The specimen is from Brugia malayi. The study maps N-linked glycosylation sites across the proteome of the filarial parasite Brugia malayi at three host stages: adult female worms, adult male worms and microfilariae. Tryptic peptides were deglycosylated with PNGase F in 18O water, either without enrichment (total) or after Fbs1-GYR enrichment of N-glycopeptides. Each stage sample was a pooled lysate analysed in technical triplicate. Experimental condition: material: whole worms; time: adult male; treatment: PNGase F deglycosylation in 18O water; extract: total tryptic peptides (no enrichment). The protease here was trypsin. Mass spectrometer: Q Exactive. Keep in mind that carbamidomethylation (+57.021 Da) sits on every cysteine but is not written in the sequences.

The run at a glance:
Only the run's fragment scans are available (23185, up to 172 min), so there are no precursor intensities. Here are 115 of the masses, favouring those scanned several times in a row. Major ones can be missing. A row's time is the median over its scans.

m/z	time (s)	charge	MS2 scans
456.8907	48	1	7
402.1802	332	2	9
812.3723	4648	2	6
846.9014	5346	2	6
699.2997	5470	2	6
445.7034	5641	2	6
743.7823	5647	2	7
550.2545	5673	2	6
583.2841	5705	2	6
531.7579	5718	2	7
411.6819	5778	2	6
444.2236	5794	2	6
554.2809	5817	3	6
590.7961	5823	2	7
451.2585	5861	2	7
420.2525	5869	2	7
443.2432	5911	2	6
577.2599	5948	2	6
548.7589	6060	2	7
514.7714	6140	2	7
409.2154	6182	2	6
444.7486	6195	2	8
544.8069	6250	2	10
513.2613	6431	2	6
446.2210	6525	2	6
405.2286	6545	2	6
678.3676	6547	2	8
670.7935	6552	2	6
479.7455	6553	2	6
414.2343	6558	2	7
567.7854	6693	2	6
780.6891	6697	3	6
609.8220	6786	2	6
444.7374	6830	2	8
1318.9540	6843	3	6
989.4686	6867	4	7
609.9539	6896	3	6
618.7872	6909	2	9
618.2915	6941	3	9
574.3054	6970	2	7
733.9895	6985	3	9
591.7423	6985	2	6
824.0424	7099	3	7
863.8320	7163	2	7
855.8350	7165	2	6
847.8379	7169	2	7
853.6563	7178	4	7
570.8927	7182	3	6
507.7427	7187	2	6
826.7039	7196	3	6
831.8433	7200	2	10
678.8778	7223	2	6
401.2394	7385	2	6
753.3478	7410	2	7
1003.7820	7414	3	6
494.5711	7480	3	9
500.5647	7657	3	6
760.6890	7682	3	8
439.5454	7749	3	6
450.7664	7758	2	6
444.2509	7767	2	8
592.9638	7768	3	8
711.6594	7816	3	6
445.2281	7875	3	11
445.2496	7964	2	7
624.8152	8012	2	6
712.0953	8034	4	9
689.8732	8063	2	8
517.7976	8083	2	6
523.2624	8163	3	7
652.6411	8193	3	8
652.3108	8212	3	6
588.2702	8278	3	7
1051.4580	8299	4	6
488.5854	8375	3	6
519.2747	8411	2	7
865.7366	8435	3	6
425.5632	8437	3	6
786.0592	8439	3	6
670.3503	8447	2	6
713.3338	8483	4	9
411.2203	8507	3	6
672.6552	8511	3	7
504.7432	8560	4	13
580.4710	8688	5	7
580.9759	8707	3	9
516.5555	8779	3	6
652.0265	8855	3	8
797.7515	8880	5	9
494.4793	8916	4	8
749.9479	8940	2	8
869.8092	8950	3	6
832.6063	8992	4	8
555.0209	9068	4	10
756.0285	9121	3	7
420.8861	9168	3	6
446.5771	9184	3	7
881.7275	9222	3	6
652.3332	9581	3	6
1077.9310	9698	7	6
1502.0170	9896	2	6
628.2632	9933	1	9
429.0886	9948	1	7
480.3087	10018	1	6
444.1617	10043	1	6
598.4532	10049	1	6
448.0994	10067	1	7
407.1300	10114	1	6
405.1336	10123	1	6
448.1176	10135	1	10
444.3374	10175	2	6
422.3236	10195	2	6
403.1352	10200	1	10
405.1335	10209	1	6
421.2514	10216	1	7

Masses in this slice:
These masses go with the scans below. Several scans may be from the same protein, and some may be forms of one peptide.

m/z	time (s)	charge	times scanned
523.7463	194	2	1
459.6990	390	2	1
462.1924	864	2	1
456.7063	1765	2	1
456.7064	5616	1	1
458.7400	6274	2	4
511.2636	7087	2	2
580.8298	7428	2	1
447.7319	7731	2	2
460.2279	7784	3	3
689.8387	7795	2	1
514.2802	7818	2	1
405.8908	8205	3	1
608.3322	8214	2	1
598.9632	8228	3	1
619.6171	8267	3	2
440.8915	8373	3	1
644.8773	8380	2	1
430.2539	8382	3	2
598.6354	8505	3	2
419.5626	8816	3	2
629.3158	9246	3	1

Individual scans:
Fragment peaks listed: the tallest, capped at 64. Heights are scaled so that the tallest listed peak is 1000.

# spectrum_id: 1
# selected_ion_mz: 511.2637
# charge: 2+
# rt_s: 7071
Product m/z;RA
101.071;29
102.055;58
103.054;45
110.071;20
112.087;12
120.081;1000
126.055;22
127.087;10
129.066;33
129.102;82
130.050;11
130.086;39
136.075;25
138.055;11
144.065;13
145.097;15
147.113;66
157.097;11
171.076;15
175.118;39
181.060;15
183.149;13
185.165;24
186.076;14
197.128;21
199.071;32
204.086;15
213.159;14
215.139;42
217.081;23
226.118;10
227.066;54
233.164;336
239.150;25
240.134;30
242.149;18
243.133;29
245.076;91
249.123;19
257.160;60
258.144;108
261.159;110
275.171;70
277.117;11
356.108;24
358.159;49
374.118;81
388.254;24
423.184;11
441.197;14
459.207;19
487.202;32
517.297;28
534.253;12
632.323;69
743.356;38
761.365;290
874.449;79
Leading candidate: FLEDEIQK (prob. 99%)
Source protein: Major antigen, putative (Bma-lfi-1.1, A0A4E9FCT2)
Peak identities:
147.11 y1
275.17 y2
388.25 y3
517.30 y4
632.32 y5
761.37 y6
874.45 y7
261.16 b2
129.10 y1-H2O
130.09 y1-NH3
257.16 y2-H2O
258.14 y2-NH3
743.36 y6-H2O
233.16 a2
215.14 int(LE-CO)
217.08 int(ED-CO)
227.07 int(ED-H2O)
242.15 int(IQ)
243.13 int(LE)
245.08 int(ED)
356.11 int(EDE-H2O)
358.16 int(LED)
374.12 int(EDE)
487.20 int(LEDE)
101.07 immonium Q
102.06 immonium E
120.08 immonium F

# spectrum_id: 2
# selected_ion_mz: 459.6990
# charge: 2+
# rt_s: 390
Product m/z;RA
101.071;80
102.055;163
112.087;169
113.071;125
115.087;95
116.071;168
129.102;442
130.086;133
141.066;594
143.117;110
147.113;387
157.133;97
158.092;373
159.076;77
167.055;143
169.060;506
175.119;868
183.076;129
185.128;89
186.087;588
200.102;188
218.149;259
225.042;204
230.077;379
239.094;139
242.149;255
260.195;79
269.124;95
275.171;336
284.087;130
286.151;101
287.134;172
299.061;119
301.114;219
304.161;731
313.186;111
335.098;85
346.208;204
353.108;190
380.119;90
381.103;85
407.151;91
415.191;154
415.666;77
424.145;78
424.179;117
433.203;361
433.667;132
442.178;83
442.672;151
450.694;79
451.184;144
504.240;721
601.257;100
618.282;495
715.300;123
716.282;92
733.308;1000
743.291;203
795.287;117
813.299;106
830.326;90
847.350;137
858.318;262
Leading candidate: ANDNAEER (prob. 99%)
Source protein: Major antigen, putative (Bma-lfi-1.1, A0A4E9FCT2)
Peak identities:
175.12 y1
304.16 y2
433.20 y3
504.24 y4
618.28 y5
733.31 y6
847.35 y7
424.18 y7++
186.09 b2
301.11 b3
286.15 y2-H2O
287.13 y2-NH3
415.19 y3-H2O
601.26 y5-NH3
715.30 y6-H2O
716.28 y6-NH3
830.33 y7-NH3
415.67 y7-NH3++
169.06 b2-NH3
284.09 b3-NH3
158.09 a2
450.69 p-H2O++
451.18 p-NH3++
230.08 int(ND)
102.06 immonium E
112.09 immonium R-NH3

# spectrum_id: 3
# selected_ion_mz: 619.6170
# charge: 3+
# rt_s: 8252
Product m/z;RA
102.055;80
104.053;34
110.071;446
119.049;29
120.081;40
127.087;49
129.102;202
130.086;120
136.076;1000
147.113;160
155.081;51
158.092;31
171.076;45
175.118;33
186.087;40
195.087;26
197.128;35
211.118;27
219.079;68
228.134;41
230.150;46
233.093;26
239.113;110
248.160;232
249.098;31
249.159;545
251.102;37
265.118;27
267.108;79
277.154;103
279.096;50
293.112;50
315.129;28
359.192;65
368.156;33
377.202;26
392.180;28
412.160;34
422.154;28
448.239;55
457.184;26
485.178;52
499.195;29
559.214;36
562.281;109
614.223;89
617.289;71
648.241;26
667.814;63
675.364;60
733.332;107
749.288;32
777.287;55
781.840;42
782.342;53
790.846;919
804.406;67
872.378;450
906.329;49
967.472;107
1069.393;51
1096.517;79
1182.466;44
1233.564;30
Leading candidate: LYDMTHEYEINAETK (prob. 99%)
Source protein: Major antigen, putative (Bma-lfi-1.1, A0A4E9FCT2)
Peak identities:
147.11 y1
248.16 y2
377.20 y3
448.24 y4
562.28 y5
675.36 y6
804.41 y7
967.47 y8
1096.52 y9
1233.56 y10
617.29 y10++
667.81 y11++
733.33 y12++
790.85 y13++
872.38 y14++
277.15 b2
392.18 b3
1182.47 b9
129.10 y1-H2O
130.09 y1-NH3
230.15 y2-H2O
359.19 y3-H2O
781.84 y13-H2O++
249.16 a2
158.09 int(NA-CO)
186.09 int(NA)
211.12 int(TH-CO)
228.13 int(IN)
233.09 int(MT)
239.11 int(TH)
249.10 int(HE-H2O)
251.10 int(YD-CO)
265.12 int(EY-CO)
267.11 int(HE)
279.10 int(YD)
293.11 int(EY)
315.13 int(NAE)
368.16 int(THE)
422.15 int(EYE)
485.18 int(DMTH)
499.20 int(MTHE)
559.21 int(HEYE)
102.06 immonium E
104.05 immonium M
110.07 immonium H
136.08 immonium Y
782.34 y13-H2O++ isotope

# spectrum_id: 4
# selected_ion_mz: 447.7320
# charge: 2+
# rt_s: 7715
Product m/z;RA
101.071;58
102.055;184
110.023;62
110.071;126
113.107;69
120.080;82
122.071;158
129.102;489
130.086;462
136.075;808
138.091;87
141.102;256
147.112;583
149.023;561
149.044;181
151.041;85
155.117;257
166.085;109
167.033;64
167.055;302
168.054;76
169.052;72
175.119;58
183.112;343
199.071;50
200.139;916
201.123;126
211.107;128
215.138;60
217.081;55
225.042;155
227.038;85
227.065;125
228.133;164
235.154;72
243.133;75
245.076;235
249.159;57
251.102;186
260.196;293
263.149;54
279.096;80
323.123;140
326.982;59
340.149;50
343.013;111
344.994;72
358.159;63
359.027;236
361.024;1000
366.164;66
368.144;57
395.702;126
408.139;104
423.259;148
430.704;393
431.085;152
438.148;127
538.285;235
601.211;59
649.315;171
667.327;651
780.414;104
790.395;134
Leading candidate: NLEDYLK (prob. 99%)
Source protein: Major antigen, putative (Bma-lfi-1.1, A0A4E9FCT2)
Peak identities:
147.11 y1
260.20 y2
423.26 y3
538.29 y4
667.33 y5
780.41 y6
228.13 b2
129.10 y1-H2O
130.09 y1-NH3
649.32 y5-H2O
211.11 b2-NH3
340.15 b3-NH3
200.14 a2
358.16 int(LED)
408.14 int(EDY)
102.06 immonium E
136.08 immonium Y

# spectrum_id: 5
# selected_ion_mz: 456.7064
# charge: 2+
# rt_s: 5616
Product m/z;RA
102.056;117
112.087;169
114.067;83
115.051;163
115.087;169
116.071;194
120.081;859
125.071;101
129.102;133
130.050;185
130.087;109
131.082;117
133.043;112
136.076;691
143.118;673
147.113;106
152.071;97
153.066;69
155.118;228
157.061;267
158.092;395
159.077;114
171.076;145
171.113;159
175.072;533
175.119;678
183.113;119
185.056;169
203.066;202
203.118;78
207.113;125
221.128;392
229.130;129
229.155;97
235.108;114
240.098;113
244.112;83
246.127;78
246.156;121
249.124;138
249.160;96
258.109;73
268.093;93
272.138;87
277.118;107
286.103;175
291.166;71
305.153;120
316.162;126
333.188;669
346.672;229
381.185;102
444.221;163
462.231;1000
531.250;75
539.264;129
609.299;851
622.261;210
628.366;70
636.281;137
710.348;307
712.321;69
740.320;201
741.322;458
Leading candidate: DSTFESAR (prob. 99%)
Source protein: Major antigen, putative (Bma-lfi-1.1, A0A4E9FCT2)
Peak identities:
175.12 y1
246.16 y2
333.19 y3
462.23 y4
609.30 y5
305.15 y5++
710.35 y6
203.07 b2
158.09 y1-NH3
229.13 y2-NH3
316.16 y3-NH3
444.22 y4-H2O
346.67 y6-H2O++
185.06 b2-H2O
286.10 b3-H2O
175.07 a2
131.08 int(SA-CO)
159.08 int(SA)
221.13 int(TF-CO)
249.12 int(TF)
277.12 int(FE)
102.06 immonium E
112.09 immonium R-NH3
120.08 immonium F

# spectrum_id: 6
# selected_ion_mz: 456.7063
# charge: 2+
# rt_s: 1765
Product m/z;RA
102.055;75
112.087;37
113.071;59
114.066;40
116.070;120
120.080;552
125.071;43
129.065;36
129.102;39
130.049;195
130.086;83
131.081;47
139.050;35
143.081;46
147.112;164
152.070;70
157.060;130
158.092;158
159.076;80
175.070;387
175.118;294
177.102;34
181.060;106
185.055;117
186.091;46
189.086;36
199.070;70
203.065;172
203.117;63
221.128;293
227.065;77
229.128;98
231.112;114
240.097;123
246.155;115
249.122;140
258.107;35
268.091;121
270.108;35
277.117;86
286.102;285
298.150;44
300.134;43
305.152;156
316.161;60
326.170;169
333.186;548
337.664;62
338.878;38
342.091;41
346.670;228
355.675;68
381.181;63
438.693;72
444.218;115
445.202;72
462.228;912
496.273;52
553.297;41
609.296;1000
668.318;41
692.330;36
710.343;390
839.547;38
The same precursor as scan 5, but 64 min earlier. Recurring here: that scan's b2, y1, y2, y3, y4, y5, y5++ and y6.
Leading candidate: DSTFESAR (prob. 99%)
Source protein: Major antigen, putative (Bma-lfi-1.1, A0A4E9FCT2)
Peak identities:
175.12 y1
246.16 y2
333.19 y3
462.23 y4
609.30 y5
305.15 y5++
710.34 y6
355.68 y6++
203.07 b2
158.09 y1-NH3
229.13 y2-NH3
316.16 y3-NH3
444.22 y4-H2O
445.20 y4-NH3
692.33 y6-H2O
346.67 y6-H2O++
185.06 b2-H2O
286.10 b3-H2O
175.07 a2
131.08 int(SA-CO)
159.08 int(SA)
189.09 int(ST)
221.13 int(TF-CO)
231.11 int(TF-H2O)
249.12 int(TF)
277.12 int(FE)
102.06 immonium E
112.09 immonium R-NH3
120.08 immonium F

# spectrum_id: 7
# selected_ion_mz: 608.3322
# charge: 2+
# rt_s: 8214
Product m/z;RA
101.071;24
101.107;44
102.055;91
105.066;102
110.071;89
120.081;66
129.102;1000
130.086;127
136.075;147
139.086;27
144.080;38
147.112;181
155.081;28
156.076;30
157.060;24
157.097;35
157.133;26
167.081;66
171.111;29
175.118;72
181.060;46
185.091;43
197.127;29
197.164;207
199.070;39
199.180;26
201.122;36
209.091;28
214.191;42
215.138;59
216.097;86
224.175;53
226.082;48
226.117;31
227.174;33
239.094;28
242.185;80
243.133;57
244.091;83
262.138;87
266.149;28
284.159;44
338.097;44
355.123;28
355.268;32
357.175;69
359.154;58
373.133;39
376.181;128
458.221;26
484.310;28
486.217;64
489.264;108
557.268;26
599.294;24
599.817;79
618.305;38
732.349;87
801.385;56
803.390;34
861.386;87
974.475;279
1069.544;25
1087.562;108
Leading candidate: KILENELNDK (prob. 99%)
Source protein: Major antigen, putative (Bma-lfi-1.1, A0A4E9FCT2)
Peak identities:
147.11 y1
262.14 y2
376.18 y3
489.26 y4
618.31 y5
732.35 y6
861.39 y7
974.48 y8
1087.56 y9
242.19 b2
355.27 b3
484.31 b4
1069.54 b9
129.10 y1-H2O
130.09 y1-NH3
359.15 y3-NH3
224.18 b2-H2O
101.11 a1
214.19 a2
599.82 p-NH3++
355.12 int(ENE-H2O)
357.18 int(LEN)
373.13 int(ENE)
486.22 int(LENE)
102.06 immonium E

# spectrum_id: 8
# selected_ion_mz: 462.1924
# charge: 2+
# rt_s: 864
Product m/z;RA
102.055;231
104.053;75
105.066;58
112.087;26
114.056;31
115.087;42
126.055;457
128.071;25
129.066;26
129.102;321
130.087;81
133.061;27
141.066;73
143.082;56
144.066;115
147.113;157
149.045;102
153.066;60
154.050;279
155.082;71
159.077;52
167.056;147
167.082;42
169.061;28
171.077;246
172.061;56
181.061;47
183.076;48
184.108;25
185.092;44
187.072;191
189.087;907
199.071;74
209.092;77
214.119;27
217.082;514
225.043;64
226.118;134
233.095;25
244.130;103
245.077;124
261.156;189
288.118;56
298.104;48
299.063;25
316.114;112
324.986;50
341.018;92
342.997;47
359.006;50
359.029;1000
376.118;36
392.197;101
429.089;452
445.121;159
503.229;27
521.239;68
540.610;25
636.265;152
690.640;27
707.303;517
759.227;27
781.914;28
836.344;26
Leading candidate: SEADEMNK (prob. 99%)
Source protein: Major antigen, putative (Bma-lfi-1.1, A0A4E9FCT2)
Peak identities:
147.11 y1
261.16 y2
392.20 y3
521.24 y4
636.27 y5
707.30 y6
836.34 y7
217.08 b2
288.12 b3
129.10 y1-H2O
130.09 y1-NH3
244.13 y2-NH3
503.23 y4-H2O
199.07 b2-H2O
189.09 a2
298.10 int(EAD-H2O)
316.11 int(EAD)
376.12 int(DEM)
102.06 immonium E
104.05 immonium M

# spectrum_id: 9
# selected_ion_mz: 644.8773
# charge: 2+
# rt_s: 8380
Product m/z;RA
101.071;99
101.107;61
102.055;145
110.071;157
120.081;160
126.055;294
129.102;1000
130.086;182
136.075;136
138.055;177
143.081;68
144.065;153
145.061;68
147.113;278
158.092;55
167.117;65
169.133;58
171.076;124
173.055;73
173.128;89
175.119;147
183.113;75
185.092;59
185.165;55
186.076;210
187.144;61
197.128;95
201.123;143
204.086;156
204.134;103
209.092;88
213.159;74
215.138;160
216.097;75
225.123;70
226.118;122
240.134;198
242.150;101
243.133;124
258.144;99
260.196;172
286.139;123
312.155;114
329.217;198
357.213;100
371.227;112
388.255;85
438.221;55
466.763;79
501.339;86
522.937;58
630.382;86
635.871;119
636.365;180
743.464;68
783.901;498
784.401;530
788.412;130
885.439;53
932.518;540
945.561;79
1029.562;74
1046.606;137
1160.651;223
Leading candidate: KNTTTIELQIK (prob. 99%)
Source protein: Major antigen, putative (Bma-lfi-1.1, A0A4E9FCT2)
Peak identities:
147.11 y1
260.20 y2
388.26 y3
501.34 y4
630.38 y5
743.46 y6
945.56 y8
1046.61 y9
1160.65 y10
788.41 b7
1029.56 b9
129.10 y1-H2O
130.09 y1-NH3
371.23 y3-NH3
226.12 b2-NH3
101.11 a1
635.87 p-H2O++
636.37 p-NH3++
101.07 immonium Q
102.06 immonium E

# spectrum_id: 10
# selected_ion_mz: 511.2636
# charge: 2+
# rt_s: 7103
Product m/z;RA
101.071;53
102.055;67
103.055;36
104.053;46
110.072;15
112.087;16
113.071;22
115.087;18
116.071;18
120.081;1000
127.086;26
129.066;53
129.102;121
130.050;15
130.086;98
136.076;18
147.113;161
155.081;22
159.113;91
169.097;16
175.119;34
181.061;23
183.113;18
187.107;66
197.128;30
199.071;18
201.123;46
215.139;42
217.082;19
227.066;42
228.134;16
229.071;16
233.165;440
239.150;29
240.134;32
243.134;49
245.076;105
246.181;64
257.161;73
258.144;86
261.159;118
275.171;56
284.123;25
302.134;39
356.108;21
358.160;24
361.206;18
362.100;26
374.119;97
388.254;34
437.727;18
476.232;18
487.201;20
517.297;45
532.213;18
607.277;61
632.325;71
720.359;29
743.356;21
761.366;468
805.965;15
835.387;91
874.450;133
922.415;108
The same precursor as scan 1. Shared peaks include that scan's b2, y1, y2, y3, y4, y5, y6 and y7.
Leading candidate: FLEDEIQK (prob. 99%)
Source protein: Major antigen, putative (Bma-lfi-1.1, A0A4E9FCT2)
Peak identities:
147.11 y1
275.17 y2
388.25 y3
517.30 y4
632.33 y5
761.37 y6
874.45 y7
437.73 y7++
261.16 b2
129.10 y1-H2O
130.09 y1-NH3
257.16 y2-H2O
258.14 y2-NH3
743.36 y6-H2O
233.17 a2
215.14 int(LE-CO)
217.08 int(ED-CO)
227.07 int(ED-H2O)
243.13 int(LE)
245.08 int(ED)
356.11 int(EDE-H2O)
358.16 int(LED)
374.12 int(EDE)
487.20 int(LEDE)
101.07 immonium Q
102.06 immonium E
120.08 immonium F

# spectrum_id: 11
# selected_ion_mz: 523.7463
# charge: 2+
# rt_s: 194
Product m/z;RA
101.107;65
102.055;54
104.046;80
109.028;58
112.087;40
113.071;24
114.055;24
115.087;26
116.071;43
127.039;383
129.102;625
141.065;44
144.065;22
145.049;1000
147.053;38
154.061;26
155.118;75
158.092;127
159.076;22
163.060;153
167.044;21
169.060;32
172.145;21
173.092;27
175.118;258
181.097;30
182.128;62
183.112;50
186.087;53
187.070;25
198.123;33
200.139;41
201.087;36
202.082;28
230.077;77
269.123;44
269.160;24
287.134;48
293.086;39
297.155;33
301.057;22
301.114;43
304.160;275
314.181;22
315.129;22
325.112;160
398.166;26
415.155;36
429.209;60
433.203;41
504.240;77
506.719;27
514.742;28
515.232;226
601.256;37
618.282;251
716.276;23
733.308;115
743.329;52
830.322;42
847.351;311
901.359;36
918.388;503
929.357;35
Relative to scan 2, this peptide measures about 128.09 Da heavier. The peaks in common include scan 2's y1, y2, y3, y4, y5, y6 and y7. Shifted by that mass: scan 2's b2 to 314.18 (b3 here), b3 to 429.21 (b4 here).
Leading candidate: KANDNAEER (prob. 99%)
Source protein: Major antigen, putative (Bma-lfi-1.1, A0A4E9FCT2)
Peak identities:
175.12 y1
304.16 y2
433.20 y3
504.24 y4
618.28 y5
733.31 y6
847.35 y7
918.39 y8
200.14 b2
314.18 b3
429.21 b4
743.33 b7
158.09 y1-NH3
287.13 y2-NH3
601.26 y5-NH3
716.28 y6-NH3
830.32 y7-NH3
901.36 y8-NH3
182.13 b2-H2O
183.11 b2-NH3
297.16 b3-NH3
101.11 a1
172.15 a2
514.74 p-H2O++
515.23 p-NH3++
173.09 int(AE-CO)
186.09 int(AN)
201.09 int(AE)
202.08 int(ND-CO)
230.08 int(ND)
301.11 int(AND)
315.13 int(NAE)
415.16 int(ANDN)
102.06 immonium E
112.09 immonium R-NH3

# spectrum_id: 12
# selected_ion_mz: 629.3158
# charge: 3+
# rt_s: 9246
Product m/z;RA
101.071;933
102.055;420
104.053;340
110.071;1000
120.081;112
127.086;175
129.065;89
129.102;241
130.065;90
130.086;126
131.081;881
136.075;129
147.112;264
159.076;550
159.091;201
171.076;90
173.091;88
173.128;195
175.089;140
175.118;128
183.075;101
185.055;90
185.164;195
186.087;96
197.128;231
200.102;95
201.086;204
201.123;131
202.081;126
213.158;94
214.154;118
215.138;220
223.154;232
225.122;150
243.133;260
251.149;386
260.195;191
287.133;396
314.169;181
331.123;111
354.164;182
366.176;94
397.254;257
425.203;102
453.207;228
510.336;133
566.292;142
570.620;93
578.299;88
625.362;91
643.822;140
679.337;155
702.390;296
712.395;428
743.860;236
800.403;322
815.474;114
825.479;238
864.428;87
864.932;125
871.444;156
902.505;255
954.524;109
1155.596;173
Leading candidate: SAQLEAMSNELSDLHIK (prob. 99%)
Source protein: Major antigen, putative (Bma-lfi-1.1, A0A4E9FCT2)
Peak identities:
147.11 y1
260.20 y2
397.25 y3
510.34 y4
625.36 y5
712.40 y6
825.48 y7
954.52 y8
1155.60 y10
578.30 y10++
643.82 y11++
679.34 y12++
743.86 y13++
800.40 y14++
864.43 y15++
159.08 b2
287.13 b3
129.10 y1-H2O
130.09 y1-NH3
131.08 a2
173.09 int(EA-CO)
173.13 int(LS-CO)
183.08 int(EA-H2O)
200.10 int(AQ)
201.09 int(EA)
201.12 int(LS)
202.08 int(SN)
215.14 int(LE-CO)
223.15 int(LH-CO)
225.12 int(LE-H2O)
243.13 int(LE)
251.15 int(LH)
314.17 int(LEA)
331.12 int(SNE)
366.18 int(DLH)
453.21 int(SDLH)
101.07 immonium Q
102.06 immonium E
104.05 immonium M
110.07 immonium H
864.93 y15++ isotope
Likely also present: LVNKGEETISIGQWAIK (3+, m/z 629.35): b2 213.16, y6 702.39, y7 815.47, b8 871.44, y8 902.51

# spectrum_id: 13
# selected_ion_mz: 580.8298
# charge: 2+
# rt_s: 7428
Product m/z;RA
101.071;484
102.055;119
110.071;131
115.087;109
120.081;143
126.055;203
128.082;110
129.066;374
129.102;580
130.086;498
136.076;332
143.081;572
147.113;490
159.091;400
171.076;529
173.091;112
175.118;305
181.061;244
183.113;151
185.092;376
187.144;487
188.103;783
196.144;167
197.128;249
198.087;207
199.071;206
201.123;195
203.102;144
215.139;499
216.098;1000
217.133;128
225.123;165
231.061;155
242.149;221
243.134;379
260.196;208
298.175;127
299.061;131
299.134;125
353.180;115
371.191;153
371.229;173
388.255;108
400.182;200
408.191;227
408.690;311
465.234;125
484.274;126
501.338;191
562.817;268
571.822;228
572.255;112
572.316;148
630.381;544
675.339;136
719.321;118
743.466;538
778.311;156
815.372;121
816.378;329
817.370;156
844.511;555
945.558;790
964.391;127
Compared with scan 9, the neutral mass is about 128.10 Da lighter. Shared peaks include scan 9's y1, y2, y3, y4, y5, y6 and y8.
Leading candidate: NTTTIELQIK (prob. 99%)
Source protein: Major antigen, putative (Bma-lfi-1.1, A0A4E9FCT2)
Peak identities:
147.11 y1
260.20 y2
388.26 y3
501.34 y4
630.38 y5
743.47 y6
844.51 y7
945.56 y8
216.10 b2
129.10 y1-H2O
130.09 y1-NH3
371.23 y3-NH3
198.09 b2-H2O
199.07 b2-NH3
299.13 b3-H2O
400.18 b4-H2O
188.10 a2
571.82 p-H2O++
572.32 p-NH3++
353.18 int(ELQ-H2O)
371.19 int(ELQ)
484.27 int(IELQ)
101.07 immonium Q
102.06 immonium E

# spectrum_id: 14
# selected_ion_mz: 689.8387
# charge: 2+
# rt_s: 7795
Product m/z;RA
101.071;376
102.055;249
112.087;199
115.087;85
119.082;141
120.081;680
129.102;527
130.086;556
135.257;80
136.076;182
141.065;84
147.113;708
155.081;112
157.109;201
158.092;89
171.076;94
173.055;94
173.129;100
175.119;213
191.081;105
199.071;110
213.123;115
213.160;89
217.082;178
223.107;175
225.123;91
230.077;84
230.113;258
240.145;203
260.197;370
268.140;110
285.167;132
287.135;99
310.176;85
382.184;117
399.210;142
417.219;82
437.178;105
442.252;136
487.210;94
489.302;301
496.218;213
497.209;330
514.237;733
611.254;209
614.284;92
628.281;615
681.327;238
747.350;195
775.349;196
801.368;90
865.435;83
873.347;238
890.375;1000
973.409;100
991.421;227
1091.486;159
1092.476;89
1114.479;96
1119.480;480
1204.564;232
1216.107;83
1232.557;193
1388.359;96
Leading candidate: RQNDNFDTQLK (prob. 99%)
Source protein: Major antigen, putative (Bma-lfi-1.1, A0A4E9FCT2)
Peak identities:
147.11 y1
260.20 y2
489.30 y4
865.44 y7
285.17 b2
399.21 b3
514.24 b4
628.28 b5
775.35 b6
890.38 b7
991.42 b8
496.22 b8++
1119.48 b9
1232.56 b10
129.10 y1-H2O
130.09 y1-NH3
1204.56 y10-H2O
268.14 b2-NH3
382.18 b3-NH3
497.21 b4-NH3
611.25 b5-NH3
873.35 b7-NH3
437.18 b7-NH3++
973.41 b8-H2O
487.21 b8-H2O++
747.35 a6
1091.49 a9
681.33 p-NH3++
199.07 int(DT-H2O)
217.08 int(DT)
230.08 int(ND)
230.11 int(TQ)
101.07 immonium Q
112.09 immonium R-NH3
120.08 immonium F

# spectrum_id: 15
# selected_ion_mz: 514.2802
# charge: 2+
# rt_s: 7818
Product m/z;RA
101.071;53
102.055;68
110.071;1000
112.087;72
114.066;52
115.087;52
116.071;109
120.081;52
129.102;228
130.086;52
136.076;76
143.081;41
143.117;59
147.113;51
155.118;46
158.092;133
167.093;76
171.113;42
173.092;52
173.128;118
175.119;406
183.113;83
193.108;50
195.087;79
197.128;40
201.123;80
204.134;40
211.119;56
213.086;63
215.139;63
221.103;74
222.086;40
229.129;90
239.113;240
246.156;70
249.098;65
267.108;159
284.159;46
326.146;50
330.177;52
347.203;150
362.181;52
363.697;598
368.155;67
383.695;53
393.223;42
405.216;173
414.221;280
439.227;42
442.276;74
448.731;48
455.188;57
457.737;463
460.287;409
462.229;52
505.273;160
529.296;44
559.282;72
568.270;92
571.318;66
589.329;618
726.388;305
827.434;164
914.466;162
Leading candidate: ISTHELTAR (prob. 99%)
Source protein: Major antigen, putative (Bma-lfi-1.1, A0A4E9FCT2)
Peak identities:
175.12 y1
246.16 y2
347.20 y3
460.29 y4
589.33 y5
726.39 y6
363.70 y6++
827.43 y7
414.22 y7++
914.47 y8
457.74 y8++
201.12 b2
439.23 b4
568.27 b5
158.09 y1-NH3
229.13 y2-NH3
330.18 y3-NH3
442.28 y4-H2O
571.32 y5-H2O
405.22 y7-H2O++
448.73 y8-H2O++
183.11 b2-H2O
284.16 b3-H2O
173.13 a2
505.27 p-H2O++
173.09 int(TA)
197.13 int(LT-H2O)
211.12 int(TH-CO)
215.14 int(LT)
221.10 int(TH-H2O)
239.11 int(TH)
249.10 int(HE-H2O)
267.11 int(HE)
326.15 int(STH)
368.16 int(THE)
455.19 int(STHE)
102.06 immonium E
110.07 immonium H
112.09 immonium R-NH3

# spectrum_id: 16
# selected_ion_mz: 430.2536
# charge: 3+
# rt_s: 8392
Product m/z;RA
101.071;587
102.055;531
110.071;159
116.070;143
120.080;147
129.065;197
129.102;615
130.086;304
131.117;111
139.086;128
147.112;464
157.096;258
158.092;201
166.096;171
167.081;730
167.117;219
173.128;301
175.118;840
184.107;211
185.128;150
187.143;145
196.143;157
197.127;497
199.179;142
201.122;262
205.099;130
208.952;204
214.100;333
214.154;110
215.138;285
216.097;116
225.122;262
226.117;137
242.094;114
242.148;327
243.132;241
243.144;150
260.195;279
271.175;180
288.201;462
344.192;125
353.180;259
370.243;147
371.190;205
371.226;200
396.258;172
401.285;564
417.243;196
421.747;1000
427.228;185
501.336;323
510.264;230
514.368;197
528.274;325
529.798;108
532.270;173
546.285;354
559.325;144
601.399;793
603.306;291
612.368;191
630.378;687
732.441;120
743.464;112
Same neutral mass as scan 9, in a different charge state and at about the same time. Recurring here: that scan's y1, y2, y4, y5 and y6.
Leading candidate: KNTTTIELQIK (prob. 99%)
Source protein: Major antigen, putative (Bma-lfi-1.1, A0A4E9FCT2)
Peak identities:
147.11 y1
260.20 y2
501.34 y4
630.38 y5
743.46 y6
243.14 b2
344.19 b3
546.29 b5
129.10 y1-H2O
130.09 y1-NH3
370.24 y3-H2O
371.23 y3-NH3
612.37 y5-H2O
226.12 b2-NH3
427.23 b4-H2O
528.27 b5-H2O
353.18 int(ELQ-H2O)
371.19 int(ELQ)
101.07 immonium Q
102.06 immonium E

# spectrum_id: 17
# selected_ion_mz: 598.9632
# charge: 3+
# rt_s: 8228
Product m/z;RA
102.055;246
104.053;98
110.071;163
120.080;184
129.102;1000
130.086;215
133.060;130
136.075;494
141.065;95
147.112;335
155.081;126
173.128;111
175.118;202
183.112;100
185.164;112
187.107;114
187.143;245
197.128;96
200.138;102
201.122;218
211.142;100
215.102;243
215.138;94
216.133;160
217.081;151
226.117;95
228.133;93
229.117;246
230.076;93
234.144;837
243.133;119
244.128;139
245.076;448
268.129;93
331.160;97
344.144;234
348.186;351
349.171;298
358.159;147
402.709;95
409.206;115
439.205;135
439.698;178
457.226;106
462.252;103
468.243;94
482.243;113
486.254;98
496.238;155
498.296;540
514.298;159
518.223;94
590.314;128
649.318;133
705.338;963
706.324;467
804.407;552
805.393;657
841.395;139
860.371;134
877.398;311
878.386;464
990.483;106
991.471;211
Leading candidate: IDKEYNN[Deamidated]IVDELNSK (prob. 55%); or IDKEYN[Deamidated]NIVDELNSK (prob. 40%)
Source protein: Major antigen, putative (Bma-lfi-1.1, A0A4E9FCT2)
Peak identities (best match):
147.11 y1
234.14 y2
348.19 y3
590.31 y5
705.34 y6
804.41 y7
402.71 y7++
841.40 y14++
229.12 b2
486.25 b4
649.32 b5
878.39 b7
439.70 b7++
991.47 b8
496.24 b8++
129.10 y1-H2O
130.09 y1-NH3
216.13 y2-H2O
331.16 y3-NH3
468.24 b4-H2O
860.37 b7-H2O
201.12 a2
187.11 int(VD-CO)
200.14 int(LN-CO)
215.10 int(VD)
215.14 int(EL-CO)
217.08 int(DE-CO)
228.13 int(LN)
230.08 int(NN[Deamidated])
243.13 int(EL)
244.13 int(DK)
245.08 int(DE)
344.14 int(VDE)
358.16 int(DEL)
457.23 int(IVDE)
102.06 immonium E
136.08 immonium Y

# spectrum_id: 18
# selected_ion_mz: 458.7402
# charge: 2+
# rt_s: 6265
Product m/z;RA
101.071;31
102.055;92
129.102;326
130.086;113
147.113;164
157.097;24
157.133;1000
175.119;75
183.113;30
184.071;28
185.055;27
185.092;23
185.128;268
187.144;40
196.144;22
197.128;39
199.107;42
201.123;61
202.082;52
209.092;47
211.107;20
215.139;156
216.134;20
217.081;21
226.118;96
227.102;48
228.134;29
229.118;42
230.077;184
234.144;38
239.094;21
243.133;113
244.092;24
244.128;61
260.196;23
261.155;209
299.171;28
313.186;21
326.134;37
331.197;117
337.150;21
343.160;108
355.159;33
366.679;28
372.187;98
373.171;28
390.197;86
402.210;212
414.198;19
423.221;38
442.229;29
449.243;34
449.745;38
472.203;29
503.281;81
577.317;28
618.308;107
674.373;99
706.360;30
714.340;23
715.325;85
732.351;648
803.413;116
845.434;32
Leading candidate: ALNDLENK (prob. 99%)
Source protein: Major antigen, putative (Bma-lfi-1.1, A0A4E9FCT2)
Peak identities:
147.11 y1
261.16 y2
390.20 y3
503.28 y4
618.31 y5
732.35 y6
366.68 y6++
845.43 y7
423.22 y7++
185.13 b2
299.17 b3
414.20 b4
129.10 y1-H2O
130.09 y1-NH3
244.13 y2-NH3
372.19 y3-H2O
373.17 y3-NH3
714.34 y6-H2O
715.33 y6-NH3
157.13 a2
201.12 int(DL-CO)
202.08 int(ND-CO)
215.14 int(LE-CO)
228.13 int(LN)
229.12 int(DL)
230.08 int(ND)
243.13 int(LE)
244.09 int(EN)
343.16 int(LND)
472.20 int(NDLE)
102.06 immonium E

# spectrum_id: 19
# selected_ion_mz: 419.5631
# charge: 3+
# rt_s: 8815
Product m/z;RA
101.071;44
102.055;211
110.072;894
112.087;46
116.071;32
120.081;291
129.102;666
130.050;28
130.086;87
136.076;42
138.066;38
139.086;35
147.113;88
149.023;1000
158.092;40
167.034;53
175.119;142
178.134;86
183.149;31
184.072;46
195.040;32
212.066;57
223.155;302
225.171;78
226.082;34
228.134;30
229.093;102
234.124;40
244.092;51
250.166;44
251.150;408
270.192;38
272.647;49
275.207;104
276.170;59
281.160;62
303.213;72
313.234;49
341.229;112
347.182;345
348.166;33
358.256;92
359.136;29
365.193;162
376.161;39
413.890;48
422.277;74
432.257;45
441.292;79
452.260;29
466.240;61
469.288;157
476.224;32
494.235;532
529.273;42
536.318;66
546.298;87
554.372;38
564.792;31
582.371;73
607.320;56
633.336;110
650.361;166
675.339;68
Leading candidate: HLNEINNFKK (prob. 99%)
Source protein: Major antigen, putative (Bma-lfi-1.1, A0A4E9FCT2)
Peak identities:
147.11 y1
275.21 y2
422.28 y3
536.32 y4
650.36 y5
251.15 b2
365.19 b3
494.24 b4
607.32 b5
129.10 y1-H2O
130.09 y1-NH3
633.34 y5-NH3
347.18 b3-H2O
348.17 b3-NH3
476.22 b4-H2O
223.16 a2
466.24 a4
413.89 p-NH3+++
226.08 int(NE-H2O)
228.13 int(LN)
229.09 int(NN)
244.09 int(NE)
276.17 int(FK)
376.16 int(NNF)
102.06 immonium E
110.07 immonium H
120.08 immonium F
Likely also present: RLAQLENEKR (3+, m/z 419.57): y1 175.12, b2 270.19, y2 303.21, b3 341.23, y3 432.26, b4 469.29, y4 546.30, b5 582.37, y5 675.34

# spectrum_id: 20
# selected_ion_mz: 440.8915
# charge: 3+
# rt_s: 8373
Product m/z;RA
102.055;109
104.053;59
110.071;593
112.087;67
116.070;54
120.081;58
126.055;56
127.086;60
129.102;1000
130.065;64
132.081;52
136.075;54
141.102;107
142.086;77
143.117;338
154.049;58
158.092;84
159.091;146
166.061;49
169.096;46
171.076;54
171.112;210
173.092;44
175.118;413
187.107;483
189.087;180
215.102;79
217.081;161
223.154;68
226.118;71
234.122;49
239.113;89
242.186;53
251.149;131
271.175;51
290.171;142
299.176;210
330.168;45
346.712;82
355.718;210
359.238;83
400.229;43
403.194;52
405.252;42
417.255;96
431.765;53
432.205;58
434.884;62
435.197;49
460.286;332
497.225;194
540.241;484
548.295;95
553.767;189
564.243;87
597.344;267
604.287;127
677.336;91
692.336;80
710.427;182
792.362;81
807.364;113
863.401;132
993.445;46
Leading candidate: LKSEADEMNKR (prob. 99%)
Source protein: Major antigen, putative (Bma-lfi-1.1, A0A4E9FCT2)
Peak identities:
175.12 y1
417.26 y3
548.30 y4
677.34 y5
792.36 y6
863.40 y7
432.21 y7++
540.24 y9++
604.29 y10++
403.19 y10+++
242.19 b2
158.09 y1-NH3
400.23 y3-NH3
330.17 y5-H2O++
434.88 p-H2O+++
102.06 immonium E
104.05 immonium M
112.09 immonium R-NH3
Likely also present: AVLHTALR (2+, m/z 440.77): b2 171.11, y3 359.24, y4 460.29, y5 597.34, y6 710.43

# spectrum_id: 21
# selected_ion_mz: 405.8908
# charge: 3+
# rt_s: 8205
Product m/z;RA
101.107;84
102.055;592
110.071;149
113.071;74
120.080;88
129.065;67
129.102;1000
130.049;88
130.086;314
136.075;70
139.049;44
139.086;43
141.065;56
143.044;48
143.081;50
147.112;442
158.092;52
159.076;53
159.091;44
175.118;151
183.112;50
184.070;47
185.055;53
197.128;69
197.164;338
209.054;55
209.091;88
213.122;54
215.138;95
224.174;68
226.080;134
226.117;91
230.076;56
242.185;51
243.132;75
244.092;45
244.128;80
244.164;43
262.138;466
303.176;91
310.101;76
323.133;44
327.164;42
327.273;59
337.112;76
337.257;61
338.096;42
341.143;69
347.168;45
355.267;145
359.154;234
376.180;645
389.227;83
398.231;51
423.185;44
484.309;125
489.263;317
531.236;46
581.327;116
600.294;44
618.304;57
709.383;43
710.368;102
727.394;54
Same neutral mass as scan 7, in a different charge state and at about the same time. The peaks in common include scan 7's b2, b3, b4, y1, y2, y3, y4 and y5.
Leading candidate: KILENELNDK (prob. 99%)
Source protein: Major antigen, putative (Bma-lfi-1.1, A0A4E9FCT2)
Peak identities:
147.11 y1
262.14 y2
376.18 y3
489.26 y4
618.30 y5
242.19 b2
355.27 b3
484.31 b4
727.39 b6
129.10 y1-H2O
130.09 y1-NH3
244.13 y2-H2O
359.15 y3-NH3
600.29 y5-H2O
224.17 b2-H2O
337.26 b3-H2O
581.33 b5-NH3
709.38 b6-H2O
710.37 b6-NH3
101.11 a1
327.27 a3
215.14 int(LE-CO)
226.08 int(EN-H2O)
230.08 int(ND)
243.13 int(LE)
244.09 int(EN)
102.06 immonium E

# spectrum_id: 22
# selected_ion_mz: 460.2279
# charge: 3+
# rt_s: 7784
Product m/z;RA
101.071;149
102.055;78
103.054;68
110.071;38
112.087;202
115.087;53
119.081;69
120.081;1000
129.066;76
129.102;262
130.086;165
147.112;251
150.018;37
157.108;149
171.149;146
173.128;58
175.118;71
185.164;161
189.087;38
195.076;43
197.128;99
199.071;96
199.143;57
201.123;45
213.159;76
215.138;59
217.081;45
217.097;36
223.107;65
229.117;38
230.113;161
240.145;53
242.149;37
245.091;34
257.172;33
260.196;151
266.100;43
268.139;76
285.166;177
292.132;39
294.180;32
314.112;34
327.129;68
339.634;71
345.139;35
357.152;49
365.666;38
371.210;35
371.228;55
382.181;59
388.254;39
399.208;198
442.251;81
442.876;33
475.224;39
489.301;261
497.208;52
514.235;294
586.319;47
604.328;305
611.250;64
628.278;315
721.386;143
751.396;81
The same neutral mass as scan 14, in a different charge state and at about the same time. Recurring here: scan 14's b2, b3, b4, b5, y1, y2 and y4.
Leading candidate: RQNDNFDTQLK (prob. 99%)
Source protein: Major antigen, putative (Bma-lfi-1.1, A0A4E9FCT2)
Peak identities:
147.11 y1
260.20 y2
388.25 y3
489.30 y4
604.33 y5
751.40 y6
285.17 b2
399.21 b3
514.24 b4
628.28 b5
129.10 y1-H2O
130.09 y1-NH3
371.23 y3-NH3
586.32 y5-H2O
268.14 b2-NH3
382.18 b3-NH3
497.21 b4-NH3
611.25 b5-NH3
257.17 a2
371.21 a3
189.09 int(DT-CO)
199.07 int(DT-H2O)
217.08 int(DT)
230.11 int(TQ)
242.15 int(QL)
327.13 int(DTQ-H2O)
345.14 int(DTQ)
101.07 immonium Q
112.09 immonium R-NH3
120.08 immonium F

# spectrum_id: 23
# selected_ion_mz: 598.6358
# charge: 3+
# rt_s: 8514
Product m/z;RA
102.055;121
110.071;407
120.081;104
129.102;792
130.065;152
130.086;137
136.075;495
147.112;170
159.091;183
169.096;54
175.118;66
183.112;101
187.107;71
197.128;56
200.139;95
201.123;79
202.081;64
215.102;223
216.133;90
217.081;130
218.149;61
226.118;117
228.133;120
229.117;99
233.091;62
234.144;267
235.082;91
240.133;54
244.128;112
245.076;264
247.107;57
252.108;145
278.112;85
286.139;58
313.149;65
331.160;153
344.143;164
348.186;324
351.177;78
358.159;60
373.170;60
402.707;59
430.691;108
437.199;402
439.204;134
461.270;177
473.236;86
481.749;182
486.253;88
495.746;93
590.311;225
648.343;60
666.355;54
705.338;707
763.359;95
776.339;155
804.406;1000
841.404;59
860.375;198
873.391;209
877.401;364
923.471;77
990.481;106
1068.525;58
Leading candidate: IDKEYNNIVDELNSK (prob. 99%)
Source protein: Major antigen, putative (Bma-lfi-1.1, A0A4E9FCT2)
Peak identities:
147.11 y1
234.14 y2
348.19 y3
461.27 y4
590.31 y5
705.34 y6
804.41 y7
402.71 y7++
229.12 b2
486.25 b4
763.36 b6
877.40 b7
439.20 b7++
990.48 b8
495.75 b8++
129.10 y1-H2O
130.09 y1-NH3
216.13 y2-H2O
331.16 y3-NH3
860.38 b7-NH3
430.69 b7-NH3++
201.12 a2
187.11 int(VD-CO)
200.14 int(NI-CO)
202.08 int(NS)
215.10 int(VD)
217.08 int(DE-CO)
228.13 int(NI)
244.13 int(DK)
245.08 int(DE)
278.11 int(YN)
344.14 int(VDE)
358.16 int(DEL)
373.17 int(DKE)
102.06 immonium E
136.08 immonium Y
Likely also present: NHVTLTWAPPTDDGGSK (3+, m/z 599.29): b2 252.11, b3 351.18, b6 666.36, y8 776.34, y9 873.39, b8 923.47

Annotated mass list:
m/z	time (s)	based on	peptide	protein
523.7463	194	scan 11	KANDNAEER	Bma-lfi-1.1
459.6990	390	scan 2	ANDNAEER	Bma-lfi-1.1
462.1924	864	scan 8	SEADEMNK	Bma-lfi-1.1
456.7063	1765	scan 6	DSTFESAR	Bma-lfi-1.1
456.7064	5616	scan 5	DSTFESAR	Bma-lfi-1.1
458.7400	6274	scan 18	ALNDLENK	Bma-lfi-1.1
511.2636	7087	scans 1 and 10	FLEDEIQK	Bma-lfi-1.1
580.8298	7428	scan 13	NTTTIELQIK	Bma-lfi-1.1
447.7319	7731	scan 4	NLEDYLK	Bma-lfi-1.1
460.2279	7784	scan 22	RQNDNFDTQLK	Bma-lfi-1.1
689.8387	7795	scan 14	RQNDNFDTQLK	Bma-lfi-1.1
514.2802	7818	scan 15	ISTHELTAR	Bma-lfi-1.1
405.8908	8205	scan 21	KILENELNDK	Bma-lfi-1.1
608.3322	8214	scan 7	KILENELNDK	Bma-lfi-1.1
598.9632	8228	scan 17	IDKEYNN[Deamidated]IVDELNSK (site uncertain)	Bma-lfi-1.1
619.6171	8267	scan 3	LYDMTHEYEINAETK	Bma-lfi-1.1
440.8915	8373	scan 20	LKSEADEMNKR	Bma-lfi-1.1
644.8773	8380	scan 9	KNTTTIELQIK	Bma-lfi-1.1
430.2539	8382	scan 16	KNTTTIELQIK	Bma-lfi-1.1
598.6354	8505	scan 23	IDKEYNNIVDELNSK	Bma-lfi-1.1
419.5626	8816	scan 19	HLNEINNFKK	Bma-lfi-1.1
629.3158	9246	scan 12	SAQLEAMSNELSDLHIK	Bma-lfi-1.1

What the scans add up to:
- Scans 1, 2, 3, 4, 5, 6, 7, 8, 9, 10, 11, 12, 13, 14, 15, 16, 17, 18, 19, 20, 21, 22 and 23: 17 peptides of Major antigen, putative (Bma-lfi-1.1, A0A4E9FCT2). These scans cover residues 379-393, 482-488, 503-510, 525-533, 543-551, 562-572, 576-625, 631-641, 660-667, 685-694 and 708-718 of its 2029 residues.